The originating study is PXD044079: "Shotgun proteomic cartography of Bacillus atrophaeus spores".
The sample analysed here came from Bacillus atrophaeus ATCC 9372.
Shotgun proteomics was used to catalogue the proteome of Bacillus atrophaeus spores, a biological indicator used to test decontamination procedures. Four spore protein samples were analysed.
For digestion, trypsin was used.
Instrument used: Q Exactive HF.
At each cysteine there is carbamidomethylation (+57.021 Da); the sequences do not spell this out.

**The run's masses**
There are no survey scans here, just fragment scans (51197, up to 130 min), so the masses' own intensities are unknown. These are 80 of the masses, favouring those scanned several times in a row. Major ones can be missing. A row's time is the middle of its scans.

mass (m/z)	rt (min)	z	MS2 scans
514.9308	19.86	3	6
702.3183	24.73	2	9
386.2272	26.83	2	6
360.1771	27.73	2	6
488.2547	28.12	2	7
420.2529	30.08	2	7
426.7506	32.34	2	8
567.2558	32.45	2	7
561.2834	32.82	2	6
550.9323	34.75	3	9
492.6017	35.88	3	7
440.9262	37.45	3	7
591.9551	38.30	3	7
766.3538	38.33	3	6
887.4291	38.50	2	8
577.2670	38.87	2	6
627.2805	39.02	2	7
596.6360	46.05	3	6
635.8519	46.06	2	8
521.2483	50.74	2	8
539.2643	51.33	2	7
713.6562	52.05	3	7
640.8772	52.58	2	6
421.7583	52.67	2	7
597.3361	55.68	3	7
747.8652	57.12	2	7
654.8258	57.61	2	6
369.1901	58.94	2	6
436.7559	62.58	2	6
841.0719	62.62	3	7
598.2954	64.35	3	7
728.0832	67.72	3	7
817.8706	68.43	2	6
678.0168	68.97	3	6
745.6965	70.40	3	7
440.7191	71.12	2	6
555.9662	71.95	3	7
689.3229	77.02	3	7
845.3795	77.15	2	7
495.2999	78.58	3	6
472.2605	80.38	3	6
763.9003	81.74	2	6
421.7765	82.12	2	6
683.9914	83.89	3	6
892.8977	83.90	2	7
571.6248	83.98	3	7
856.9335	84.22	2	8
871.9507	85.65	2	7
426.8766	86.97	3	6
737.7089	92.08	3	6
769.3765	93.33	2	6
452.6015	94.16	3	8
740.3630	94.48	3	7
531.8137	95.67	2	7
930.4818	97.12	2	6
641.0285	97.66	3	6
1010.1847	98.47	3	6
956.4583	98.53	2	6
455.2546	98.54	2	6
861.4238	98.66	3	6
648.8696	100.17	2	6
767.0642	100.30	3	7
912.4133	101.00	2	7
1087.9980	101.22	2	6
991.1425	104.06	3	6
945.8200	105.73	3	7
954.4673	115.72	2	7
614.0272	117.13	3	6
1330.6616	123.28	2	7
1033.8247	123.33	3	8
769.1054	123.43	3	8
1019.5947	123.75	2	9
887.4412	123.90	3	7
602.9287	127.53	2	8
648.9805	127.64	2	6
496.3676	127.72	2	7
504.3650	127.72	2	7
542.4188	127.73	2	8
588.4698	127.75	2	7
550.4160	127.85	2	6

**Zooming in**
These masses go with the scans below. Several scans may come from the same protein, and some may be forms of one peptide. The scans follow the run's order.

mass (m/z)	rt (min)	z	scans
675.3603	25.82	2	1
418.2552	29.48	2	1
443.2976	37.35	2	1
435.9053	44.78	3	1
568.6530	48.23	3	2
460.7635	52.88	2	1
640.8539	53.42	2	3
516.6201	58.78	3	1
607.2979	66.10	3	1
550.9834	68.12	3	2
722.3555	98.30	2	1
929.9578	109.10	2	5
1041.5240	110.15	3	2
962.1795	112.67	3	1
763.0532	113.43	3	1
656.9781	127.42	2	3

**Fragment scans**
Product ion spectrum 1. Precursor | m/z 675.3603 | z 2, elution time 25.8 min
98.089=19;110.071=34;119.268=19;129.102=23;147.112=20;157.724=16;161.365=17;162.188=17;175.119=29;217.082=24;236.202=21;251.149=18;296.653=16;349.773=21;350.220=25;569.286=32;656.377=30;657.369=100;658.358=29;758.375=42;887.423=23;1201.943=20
Assigned peaks: 175.119: y1 +R; 758.375: y6; 887.423: y7 +E; 569.286: y9++ +HL; 350.220: b3 +VLH; 110.071: imm H
Suggested sequence: VLHLEPKENDR
Reliability: very strong

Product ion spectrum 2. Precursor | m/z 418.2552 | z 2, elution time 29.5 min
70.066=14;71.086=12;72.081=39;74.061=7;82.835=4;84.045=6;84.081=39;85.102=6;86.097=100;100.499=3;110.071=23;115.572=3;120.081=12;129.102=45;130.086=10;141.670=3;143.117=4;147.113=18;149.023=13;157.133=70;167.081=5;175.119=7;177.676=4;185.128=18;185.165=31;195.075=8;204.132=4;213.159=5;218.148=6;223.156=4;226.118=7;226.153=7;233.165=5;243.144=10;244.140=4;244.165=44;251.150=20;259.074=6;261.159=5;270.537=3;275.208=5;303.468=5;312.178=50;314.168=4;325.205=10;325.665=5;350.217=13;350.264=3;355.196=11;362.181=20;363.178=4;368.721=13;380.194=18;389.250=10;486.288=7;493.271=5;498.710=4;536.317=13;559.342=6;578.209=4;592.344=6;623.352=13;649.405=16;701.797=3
Compared with scan 1, the neutral mass is about 514.21 Da lighter. The peaks in common include scan 1's b3. Moved by the same mass, divided by the ion's charge: that scan's y6 to 244.165 (y2 here), y9++ to 312.178 (y5++ here).
Assigned peaks: 147.113: y1 +K; 244.165: y2 +P; 486.288: y4 +LE; 623.352: y5 +H; 312.178: y5++; 368.721: y6++ +L; 213.159: b2 +VL; 350.217: b3 +H; 592.344: b5 +LE; 129.102: y1-H2O; 130.086: y1-NH3; 226.153: y2-H2O; 355.196: y3-H2O; 185.165: a2; 223.156: internal LH-CO; 251.150: internal LH; 362.181: internal HLE-H2O; 380.194: internal HLE; 70.066: imm P; 72.081: imm V; 84.045: imm E-H2O; 84.081: imm K-NH3; 86.097: imm L/I; 110.071: imm H
Suggested sequence: VLHLEPK
Reliability: very strong

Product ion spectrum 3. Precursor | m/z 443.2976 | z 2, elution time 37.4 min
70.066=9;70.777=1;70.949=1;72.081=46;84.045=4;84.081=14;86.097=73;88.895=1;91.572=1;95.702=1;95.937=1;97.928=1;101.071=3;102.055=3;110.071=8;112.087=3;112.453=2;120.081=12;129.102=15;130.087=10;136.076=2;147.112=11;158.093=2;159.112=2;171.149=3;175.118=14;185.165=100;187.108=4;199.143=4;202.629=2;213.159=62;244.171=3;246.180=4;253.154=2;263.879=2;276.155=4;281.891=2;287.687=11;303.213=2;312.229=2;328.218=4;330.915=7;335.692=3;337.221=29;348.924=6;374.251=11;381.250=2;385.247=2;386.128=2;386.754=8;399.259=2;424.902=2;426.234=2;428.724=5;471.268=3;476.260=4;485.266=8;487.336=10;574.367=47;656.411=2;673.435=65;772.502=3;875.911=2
Assigned peaks: 175.118: y1 +R; 303.213: y2 +K; 374.251: y3 +A; 487.336: y4 +I; 244.171: y4++; 574.367: y5 +S; 287.687: y5++; 673.435: y6 +V; 337.221: y6++; 772.502: y7 +V; 386.754: y7++; 213.159: b2 +LV; 312.229: b3 +V; 399.259: b4 +S; 158.093: y1-NH3; 656.411: y6-NH3; 328.218: y6-H2O++; 381.250: b4-H2O; 185.165: a2; 159.112: internal VS-CO; 171.149: internal VV-CO; 187.108: internal VS; 199.143: internal VV; 72.081: imm V; 84.081: imm K-NH3; 86.097: imm L/I; 112.087: imm R-NH3
Suggested sequence: LVVSIAKR
Reliability: very strong

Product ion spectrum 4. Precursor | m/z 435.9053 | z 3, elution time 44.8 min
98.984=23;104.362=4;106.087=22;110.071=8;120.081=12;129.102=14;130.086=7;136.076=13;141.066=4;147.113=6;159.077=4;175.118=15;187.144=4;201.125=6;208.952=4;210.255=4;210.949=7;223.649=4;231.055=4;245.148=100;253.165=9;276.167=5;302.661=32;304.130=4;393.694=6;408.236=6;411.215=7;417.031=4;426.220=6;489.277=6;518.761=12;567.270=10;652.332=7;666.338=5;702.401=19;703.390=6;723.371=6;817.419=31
Assigned peaks: 175.118: y1 +R; 276.167: y2 +T; 245.148: y4++ +GR; 302.661: y5++ +D; 518.761: y9++; 817.419: b7; 253.165: b2-NH3; 120.081: imm F
Suggested sequence: LRFGLDDGRTR
Reliability: very strong

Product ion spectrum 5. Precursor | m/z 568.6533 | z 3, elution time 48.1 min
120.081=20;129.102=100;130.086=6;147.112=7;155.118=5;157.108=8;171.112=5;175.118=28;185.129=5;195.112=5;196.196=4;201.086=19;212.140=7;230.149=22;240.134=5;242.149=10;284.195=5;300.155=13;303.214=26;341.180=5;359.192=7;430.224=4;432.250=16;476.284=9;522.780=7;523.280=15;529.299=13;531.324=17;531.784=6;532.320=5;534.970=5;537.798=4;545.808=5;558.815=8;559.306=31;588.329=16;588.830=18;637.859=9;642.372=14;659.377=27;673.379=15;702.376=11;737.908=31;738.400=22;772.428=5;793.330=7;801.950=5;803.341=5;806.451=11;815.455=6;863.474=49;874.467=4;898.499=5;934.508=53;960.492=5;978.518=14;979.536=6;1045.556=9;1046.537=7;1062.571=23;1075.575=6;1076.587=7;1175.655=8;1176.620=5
Assigned peaks: 175.118: y1 +R; 303.214: y2 +K; 432.250: y3 +E; 531.324: y4 +V; 659.377: y5 +Q; 806.451: y6 +F; 863.474: y7 +G; 934.508: y8 +A; 1062.571: y9 +Q; 531.784: y9++; 1175.655: y10 +L; 588.329: y10++; 637.859: y11++ +V; 673.379: y12++ +A; 737.908: y13++ +E; 801.950: y14++ +K; 534.970: y14+++; 230.149: b2 +TK; 359.192: b3 +E; 430.224: b4 +A; 529.299: b5 +V; 642.372: b6 +L; 898.499: b9 +QAG; 1045.556: b10 +F; 523.280: b10++; 157.108: y1-H2O; 522.780: y9-H2O++; 212.140: b2-H2O; 341.180: b3-H2O; 171.112: internal AV; 201.086: internal EA; 242.149: internal LQ; 284.195: internal AVL; 300.155: internal EAV; 120.081: imm F; 588.830: y10++ isotope
Suggested sequence: TKEAVLQAGFQVEKR
Reliability: very strong

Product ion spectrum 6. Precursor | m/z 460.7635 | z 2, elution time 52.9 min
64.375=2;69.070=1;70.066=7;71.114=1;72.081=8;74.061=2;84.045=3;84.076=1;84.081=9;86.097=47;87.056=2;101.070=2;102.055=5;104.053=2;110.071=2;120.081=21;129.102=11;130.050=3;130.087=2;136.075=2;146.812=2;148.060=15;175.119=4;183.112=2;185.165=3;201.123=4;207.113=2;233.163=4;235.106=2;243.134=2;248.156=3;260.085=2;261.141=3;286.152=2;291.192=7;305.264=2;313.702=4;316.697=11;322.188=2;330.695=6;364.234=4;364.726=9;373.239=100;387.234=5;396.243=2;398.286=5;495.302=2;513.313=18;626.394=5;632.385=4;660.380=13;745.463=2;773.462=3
Assigned peaks: 148.060: y1 +E; 261.141: y2 +L; 398.286: b3 +RLK; 513.313: b4 +D; 660.380: b5 +F; 330.695: b5++; 773.462: b6 +L; 387.234: b6++; 130.050: y1-H2O; 243.134: y2-H2O; 495.302: b4-H2O; 248.156: b4-H2O++; 632.385: a5; 745.463: a6; 84.045: imm E-H2O; 84.081: imm K-NH3; 86.097: imm L/I; 102.055: imm E; 120.081: imm F
Suggested sequence: RLKDFLE
Reliability: very strong

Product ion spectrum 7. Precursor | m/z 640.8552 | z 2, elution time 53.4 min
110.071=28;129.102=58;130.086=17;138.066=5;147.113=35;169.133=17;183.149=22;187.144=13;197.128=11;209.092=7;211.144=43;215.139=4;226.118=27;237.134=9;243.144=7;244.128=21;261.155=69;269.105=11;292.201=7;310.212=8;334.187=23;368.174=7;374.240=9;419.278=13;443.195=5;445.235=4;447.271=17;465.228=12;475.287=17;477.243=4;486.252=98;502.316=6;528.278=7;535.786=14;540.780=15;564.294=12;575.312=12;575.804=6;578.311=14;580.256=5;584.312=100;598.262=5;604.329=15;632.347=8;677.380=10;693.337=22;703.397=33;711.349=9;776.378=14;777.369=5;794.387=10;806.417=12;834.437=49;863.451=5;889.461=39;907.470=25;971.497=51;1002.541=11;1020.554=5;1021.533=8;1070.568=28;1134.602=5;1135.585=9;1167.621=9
Assigned peaks: 147.113: y1 +K; 261.155: y2 +N; 374.240: y3 +I; 475.287: y4 +T; 604.329: y5 +E; 703.397: y6 +V; 834.437: y7 +M; 971.497: y8 +H; 486.252: y8++; 1070.568: y9 +V; 535.786: y9++; 1167.621: y10 +P; 584.312: y10++; 211.144: b2 +IP; 310.212: b3 +V; 447.271: b4 +H; 578.311: b5 +M; 677.380: b6 +V; 806.417: b7 +E; 907.470: b8 +T; 1020.554: b9 +I; 1134.602: b10 +N; 129.102: y1-H2O; 130.086: y1-NH3; 243.144: y2-H2O; 244.128: y2-NH3; 477.243: y8-H2O++; 575.312: y10-H2O++; 575.804: y10-NH3++; 292.201: b3-H2O; 889.461: b8-H2O; 445.235: b8-H2O++; 1002.541: b9-H2O; 183.149: a2; 419.278: a4; 632.347: parent-NH3++; 169.133: internal PV-CO; 187.144: internal TI-CO; 197.128: internal PV; 215.139: internal TI; 237.134: internal VH; 269.105: internal HM; 334.187: internal PVH; 368.174: internal VHM; 465.228: internal PVHM; 564.294: internal PVHMV; 693.337: internal PVHMVE; 110.071: imm H
Suggested sequence: IPVHMVETINK
Reliability: very strong

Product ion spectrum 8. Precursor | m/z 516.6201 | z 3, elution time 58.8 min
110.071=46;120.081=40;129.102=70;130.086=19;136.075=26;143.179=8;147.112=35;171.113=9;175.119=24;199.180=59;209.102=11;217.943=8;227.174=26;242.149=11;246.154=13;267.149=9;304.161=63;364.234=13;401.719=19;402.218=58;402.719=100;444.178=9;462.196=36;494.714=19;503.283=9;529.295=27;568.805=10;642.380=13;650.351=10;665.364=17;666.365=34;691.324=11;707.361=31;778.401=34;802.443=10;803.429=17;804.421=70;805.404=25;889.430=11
Against scan 5, this peptide measures about 156.10 Da lighter. The peaks in common include scan 5's b5 and b6. Shifted by that mass: that scan's y2 to 147.112 (y1 here), y5 to 503.283 (y4 here), y6 to 650.351 (y5 here), y7 to 707.361 (y6 here), y8 to 778.401 (y7 here).
Assigned peaks: 147.112: y1 +K; 503.283: y4 +QVE; 650.351: y5 +F; 707.361: y6 +G; 778.401: y7 +A; 529.295: b5; 642.380: b6 +L; 129.102: y1-H2O; 130.086: y1-NH3; 889.430: y8-NH3; 120.081: imm F
Suggested sequence: TKEAVLQAGFQVEK
Reliability: very strong

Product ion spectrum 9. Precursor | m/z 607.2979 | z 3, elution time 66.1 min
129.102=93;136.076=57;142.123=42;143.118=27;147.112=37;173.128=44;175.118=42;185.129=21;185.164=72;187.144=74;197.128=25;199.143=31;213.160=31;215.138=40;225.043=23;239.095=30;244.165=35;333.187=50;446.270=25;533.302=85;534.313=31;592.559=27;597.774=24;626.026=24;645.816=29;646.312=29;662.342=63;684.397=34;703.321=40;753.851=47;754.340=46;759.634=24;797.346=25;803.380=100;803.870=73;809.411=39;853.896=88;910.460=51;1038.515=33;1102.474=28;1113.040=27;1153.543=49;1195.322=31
Assigned peaks: 175.118: y1 +R; 333.187: y3 +GT; 446.270: y4 +I; 533.302: y5 +S; 662.342: y6 +E; 809.411: y7 +F; 910.460: y8 +T; 1038.515: y9 +Q; 1153.543: y10 +D; 703.321: y12++ +DH; 753.851: y13++ +T; 803.380: y14++ +V; 853.896: y15++ +T; 215.138: b2 +IT; 197.128: b2-H2O; 187.144: a2
Suggested sequence: ITVTDHDQTFESIGTR
Reliability: very strong

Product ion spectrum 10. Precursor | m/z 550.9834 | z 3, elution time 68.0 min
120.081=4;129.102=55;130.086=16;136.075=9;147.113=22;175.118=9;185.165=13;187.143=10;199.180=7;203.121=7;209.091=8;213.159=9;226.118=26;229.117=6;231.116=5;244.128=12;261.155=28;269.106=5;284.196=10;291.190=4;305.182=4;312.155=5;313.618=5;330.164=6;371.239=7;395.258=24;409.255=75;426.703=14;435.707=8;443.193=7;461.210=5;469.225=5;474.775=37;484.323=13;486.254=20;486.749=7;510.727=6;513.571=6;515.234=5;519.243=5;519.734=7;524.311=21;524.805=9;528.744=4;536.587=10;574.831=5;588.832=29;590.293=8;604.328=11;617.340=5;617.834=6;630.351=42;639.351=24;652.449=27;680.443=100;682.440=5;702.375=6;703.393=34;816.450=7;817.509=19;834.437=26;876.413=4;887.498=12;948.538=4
Compared with scan 7, this peptide measures about 370.23 Da heavier. The peaks in common include scan 7's y1, y2, y5, y6, y7 and y8++. Shifted by that mass: scan 7's b3 to 680.443 (b6 here), b4 to 817.509 (b7 here), b5 to 948.538 (b8 here).
Assigned peaks: 147.113: y1 +K; 261.155: y2 +N; 604.328: y5 +ETI; 703.393: y6 +V; 834.437: y7 +M; 486.254: y8++ +H; 371.239: b3 +TIR; 484.323: b4 +I; 291.190: b5++ +P; 680.443: b6 +V; 817.509: b7 +H; 409.255: b7++; 948.538: b8 +M; 474.775: b8++; 524.311: b9++ +V; 588.832: b10++ +E; 639.351: b11++ +T; 129.102: y1-H2O; 130.086: y1-NH3; 244.128: y2-NH3; 630.351: b11-H2O++; 187.143: a2; 652.449: a6; 203.121: internal MV-CO; 229.117: internal VE; 231.116: internal MV; 269.106: internal HM; 312.155: internal VET-H2O; 330.164: internal VET
Suggested sequence: TIRIPVHMVETINK
Reliability: very strong

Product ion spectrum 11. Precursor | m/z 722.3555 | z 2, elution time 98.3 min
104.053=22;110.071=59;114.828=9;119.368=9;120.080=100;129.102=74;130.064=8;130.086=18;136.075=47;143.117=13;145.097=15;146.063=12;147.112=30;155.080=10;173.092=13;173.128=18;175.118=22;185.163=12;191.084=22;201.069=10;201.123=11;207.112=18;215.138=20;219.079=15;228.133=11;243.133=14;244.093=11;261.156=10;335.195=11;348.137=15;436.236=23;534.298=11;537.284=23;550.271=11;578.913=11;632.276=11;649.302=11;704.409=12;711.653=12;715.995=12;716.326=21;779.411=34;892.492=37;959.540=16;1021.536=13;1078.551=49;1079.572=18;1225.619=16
Assigned peaks: 147.112: y1 +K; 335.195: y3 +ST; 436.236: y4 +T; 537.284: y5 +T; 779.411: y7 +EL; 892.492: y8 +L; 1021.536: y9 +E; 1078.551: y10 +G; 1225.619: y11 +F; 219.079: b2 +MS; 129.102: y1-H2O; 130.086: y1-NH3; 201.069: b2-H2O; 348.137: b3-H2O; 191.084: a2; 215.138: internal LT; 243.133: internal EL; 104.053: imm M; 120.080: imm F
Suggested sequence: MSFGELELTTSTK
Reliability: very strong

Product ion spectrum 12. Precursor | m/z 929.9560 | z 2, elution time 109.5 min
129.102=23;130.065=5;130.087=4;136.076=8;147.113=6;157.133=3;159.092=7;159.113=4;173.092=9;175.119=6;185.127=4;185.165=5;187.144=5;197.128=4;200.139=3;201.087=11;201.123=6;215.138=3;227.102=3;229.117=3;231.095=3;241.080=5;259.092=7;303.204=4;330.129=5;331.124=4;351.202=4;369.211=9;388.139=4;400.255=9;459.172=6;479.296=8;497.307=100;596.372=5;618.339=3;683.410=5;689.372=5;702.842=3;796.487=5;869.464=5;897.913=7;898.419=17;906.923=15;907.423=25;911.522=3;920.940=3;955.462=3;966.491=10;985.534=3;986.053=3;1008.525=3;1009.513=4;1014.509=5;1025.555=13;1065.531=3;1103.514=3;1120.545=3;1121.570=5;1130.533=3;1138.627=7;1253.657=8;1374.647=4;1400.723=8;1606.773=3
Assigned peaks: 147.113: y1 +K; 303.204: y3 +GV; 400.255: y4 +P; 497.307: y5 +P; 596.372: y6 +V; 683.410: y7 +S; 796.487: y8 +L; 911.522: y9 +D; 1025.555: y10 +N; 1138.627: y11 +L; 1253.657: y12 +D; 1400.723: y13 +F; 201.087: b2 +AE; 330.129: b3 +E; 459.172: b4 +E; 129.102: y1-H2O; 130.087: y1-NH3; 1008.525: y10-NH3; 618.339: y12-H2O++; 173.092: a2; 920.940: parent-H2O++; 197.128: internal VP; 201.123: internal LS; 229.117: internal DL; 231.095: internal EE-CO; 241.080: internal EE-H2O; 259.092: internal EE; 351.202: internal VPPG
Suggested sequence: AEEEFDLNDLSVPPGVK
Reliability: very strong

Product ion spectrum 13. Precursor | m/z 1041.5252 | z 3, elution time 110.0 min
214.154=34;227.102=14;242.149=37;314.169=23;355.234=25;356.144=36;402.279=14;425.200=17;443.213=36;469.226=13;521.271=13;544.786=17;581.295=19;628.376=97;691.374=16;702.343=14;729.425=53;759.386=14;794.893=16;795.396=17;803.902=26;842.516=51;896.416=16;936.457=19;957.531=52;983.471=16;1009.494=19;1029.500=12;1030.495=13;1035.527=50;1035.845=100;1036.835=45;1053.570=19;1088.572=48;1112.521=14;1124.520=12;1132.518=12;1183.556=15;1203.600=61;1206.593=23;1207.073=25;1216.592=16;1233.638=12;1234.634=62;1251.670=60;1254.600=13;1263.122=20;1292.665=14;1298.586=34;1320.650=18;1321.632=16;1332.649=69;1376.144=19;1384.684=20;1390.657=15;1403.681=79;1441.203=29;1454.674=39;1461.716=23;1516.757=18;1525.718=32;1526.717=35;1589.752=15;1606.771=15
Assigned peaks: 402.279: y3 +KVR; 628.376: y5 +PE; 729.425: y6 +T; 842.516: y7 +L; 957.531: y8 +D; 1088.572: y9 +M; 544.786: y9++; 1203.600: y10 +D; 1332.649: y11 +E; 1403.681: y12 +A; 702.343: y12++; 1516.757: y13 +I; 936.457: y16++ +PEE; 1035.527: y18++ +PT; 1206.593: y21++ +GRE; 1263.122: y22++ +L; 1320.650: y23++ +D; 1384.684: y24++ +Q; 1441.203: y25++ +L; 242.149: b2 +QL; 355.234: b3 +L; 1053.570: b9; 1251.670: b11 +PT; 803.902: b14++ +PEE; 1254.600: y22-NH3++; 1376.144: y24-NH3++; 581.295: b5-NH3; 1233.638: b11-H2O; 1234.634: b11-NH3; 1589.752: b14-NH3; 794.893: b14-H2O++; 795.396: b14-NH3++; 1009.494: b18-NH3++; 1132.518: b20-NH3++; 214.154: a2; 1035.845: parent-NH3+++; 227.102: internal EP; 314.169: internal EIA; 356.144: internal PEE; 425.200: internal EPTP; 443.213: internal EEIA; 469.226: internal PEEI
Suggested sequence: QLLQDLGREPTPEEIAEDMDLTPEKVR
Reliability: very strong

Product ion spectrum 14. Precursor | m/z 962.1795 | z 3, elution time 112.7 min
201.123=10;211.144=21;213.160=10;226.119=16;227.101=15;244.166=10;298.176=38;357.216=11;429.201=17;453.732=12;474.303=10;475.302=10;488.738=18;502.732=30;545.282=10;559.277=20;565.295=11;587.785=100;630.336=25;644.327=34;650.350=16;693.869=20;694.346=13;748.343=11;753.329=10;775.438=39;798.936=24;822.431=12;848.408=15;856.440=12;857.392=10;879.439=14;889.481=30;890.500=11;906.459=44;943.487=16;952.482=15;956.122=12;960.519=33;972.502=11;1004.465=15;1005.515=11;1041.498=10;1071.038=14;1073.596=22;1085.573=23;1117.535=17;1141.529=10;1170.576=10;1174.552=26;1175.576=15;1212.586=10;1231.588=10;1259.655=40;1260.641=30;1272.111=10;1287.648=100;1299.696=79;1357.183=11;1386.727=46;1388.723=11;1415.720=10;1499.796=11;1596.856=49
Assigned peaks: 565.295: y5; 775.438: y7 +PI; 889.481: y8 +N; 960.519: y9 +A; 1073.596: y10 +I; 1299.696: y12 +PE; 650.350: y12++; 1386.727: y13 +S; 693.869: y13++; 1499.796: y14 +I; 1596.856: y15 +P; 798.936: y15++; 857.392: b7; 429.201: b7++; 1004.465: b8 +F; 502.732: b8++; 1117.535: b9 +I; 559.277: b9++; 1174.552: b10 +G; 587.785: b10++; 1287.648: b11 +I; 644.327: b11++; 201.123: y2-NH3; 943.487: y9-NH3; 1259.655: a11; 211.144: internal IP; 227.101: internal PE; 298.176: internal PIS
Suggested sequence: SDTRPHYFIGIPISPEIANPIFEAAK isolated at M+1
Reliability: strong

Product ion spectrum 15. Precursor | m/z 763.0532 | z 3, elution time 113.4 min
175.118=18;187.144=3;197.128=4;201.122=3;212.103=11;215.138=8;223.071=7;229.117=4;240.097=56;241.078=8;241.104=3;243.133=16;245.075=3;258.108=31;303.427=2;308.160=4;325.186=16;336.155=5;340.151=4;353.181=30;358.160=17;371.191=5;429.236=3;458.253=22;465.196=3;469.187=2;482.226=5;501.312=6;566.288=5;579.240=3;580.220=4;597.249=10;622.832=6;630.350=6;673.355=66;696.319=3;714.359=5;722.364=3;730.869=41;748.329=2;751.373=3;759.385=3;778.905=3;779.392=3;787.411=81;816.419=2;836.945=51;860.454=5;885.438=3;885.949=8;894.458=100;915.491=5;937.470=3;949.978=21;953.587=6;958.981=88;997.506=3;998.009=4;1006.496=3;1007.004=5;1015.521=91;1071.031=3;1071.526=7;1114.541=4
Assigned peaks: 175.118: y1 +R; 501.312: y4 +NVL; 630.350: y5 +E; 915.491: y7 +RE; 458.253: y7++; 566.288: y9++ +TD; 622.832: y10++ +L; 673.355: y11++ +T; 730.869: y12++ +D; 787.411: y13++ +L; 836.945: y14++ +V; 894.458: y15++ +D; 958.981: y16++ +E; 1015.521: y17++ +L; 258.108: b2 +EQ; 371.191: b3 +L; 1114.541: y9-NH3; 778.905: y13-NH3++; 885.949: y15-NH3++; 949.978: y16-H2O++; 1007.004: y17-NH3++; 1071.031: y18-NH3++; 240.097: b2-H2O; 241.078: b2-NH3; 353.181: b3-H2O; 482.226: b4-H2O; 597.249: b5-H2O; 696.319: b6-H2O; 187.144: internal TL-CO; 197.128: internal TL-H2O; 201.122: internal LD-CO; 215.138: internal TL; 229.117: internal LD; 243.133: internal LE; 245.075: internal ED; 340.151: internal LED-H2O; 358.160: internal LED; 429.236: internal VLDT; 1071.526: y18-NH3++ isotope
Suggested sequence: EQLEDVLDTLTDREENVLR
Reliability: very strong

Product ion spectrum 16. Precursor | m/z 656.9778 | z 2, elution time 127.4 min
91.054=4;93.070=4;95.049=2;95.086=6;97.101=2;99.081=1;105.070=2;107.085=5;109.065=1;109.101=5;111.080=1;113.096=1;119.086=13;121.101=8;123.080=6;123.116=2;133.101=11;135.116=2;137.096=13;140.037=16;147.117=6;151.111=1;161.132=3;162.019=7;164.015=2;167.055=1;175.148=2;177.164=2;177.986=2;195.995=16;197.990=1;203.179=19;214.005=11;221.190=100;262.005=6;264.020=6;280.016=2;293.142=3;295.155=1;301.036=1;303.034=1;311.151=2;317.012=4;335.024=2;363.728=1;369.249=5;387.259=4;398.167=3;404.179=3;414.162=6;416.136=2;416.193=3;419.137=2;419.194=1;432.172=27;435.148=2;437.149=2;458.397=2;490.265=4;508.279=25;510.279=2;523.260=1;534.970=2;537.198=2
Assigned peaks: none
Suggested sequence: unknown

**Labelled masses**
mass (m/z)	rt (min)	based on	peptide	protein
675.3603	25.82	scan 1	VLHLEPKENDR	RNA 2',3'-cyclic phosphodiesterase (A0ABN3ZGZ5)
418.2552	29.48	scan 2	VLHLEPK	RNA 2',3'-cyclic phosphodiesterase (A0ABN3ZGZ5)
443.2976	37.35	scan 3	LVVSIAKR	sigA
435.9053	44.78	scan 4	LRFGLDDGRTR	sigA
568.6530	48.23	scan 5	TKEAVLQAGFQVEKR	RNA 2',3'-cyclic phosphodiesterase (A0ABN3ZGZ5)
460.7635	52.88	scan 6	RLKDFLE	sigA
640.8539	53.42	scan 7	IPVHMVETINK	sigA
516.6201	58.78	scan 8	TKEAVLQAGFQVEK	RNA 2',3'-cyclic phosphodiesterase (A0ABN3ZGZ5)
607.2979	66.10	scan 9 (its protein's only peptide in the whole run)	ITVTDHDQTFESIGTR	iolB (rests on one peptide)
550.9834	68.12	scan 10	TIRIPVHMVETINK	sigA
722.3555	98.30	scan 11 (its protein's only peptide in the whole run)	MSFGELELTTSTK	DUF1934 domain-containing protein (A0ABN3ZDY2) (rests on one peptide)
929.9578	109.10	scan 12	AEEEFDLNDLSVPPGVK	sigA
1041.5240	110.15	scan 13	QLLQDLGREPTPEEIAEDMDLTPEKVR	sigA
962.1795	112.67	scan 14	SDTRPHYFIGIPISPEIANPIFEAAK isolated at M+1	RNA 2',3'-cyclic phosphodiesterase (A0ABN3ZGZ5)
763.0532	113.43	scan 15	EQLEDVLDTLTDREENVLR	sigA
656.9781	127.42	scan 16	unknown	-

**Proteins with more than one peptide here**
- Scans 1, 2, 5, 8 and 14: 5 peptides of RNA 2',3'-cyclic phosphodiesterase (BATR1942_12785, A0ABN3ZGZ5). These scans cover residues 2-27, 93-103 and 111-125 of its 184 residues.
- Scans 3, 4, 6, 7, 10, 12, 13 and 15: 8 peptides of RNA polymerase sigma factor SigA (sigA, A0ABM5LZD1). These scans cover residues 83-99, 147-154, 210-223, 230-256, 303-332 and 367-373 of its 373 residues.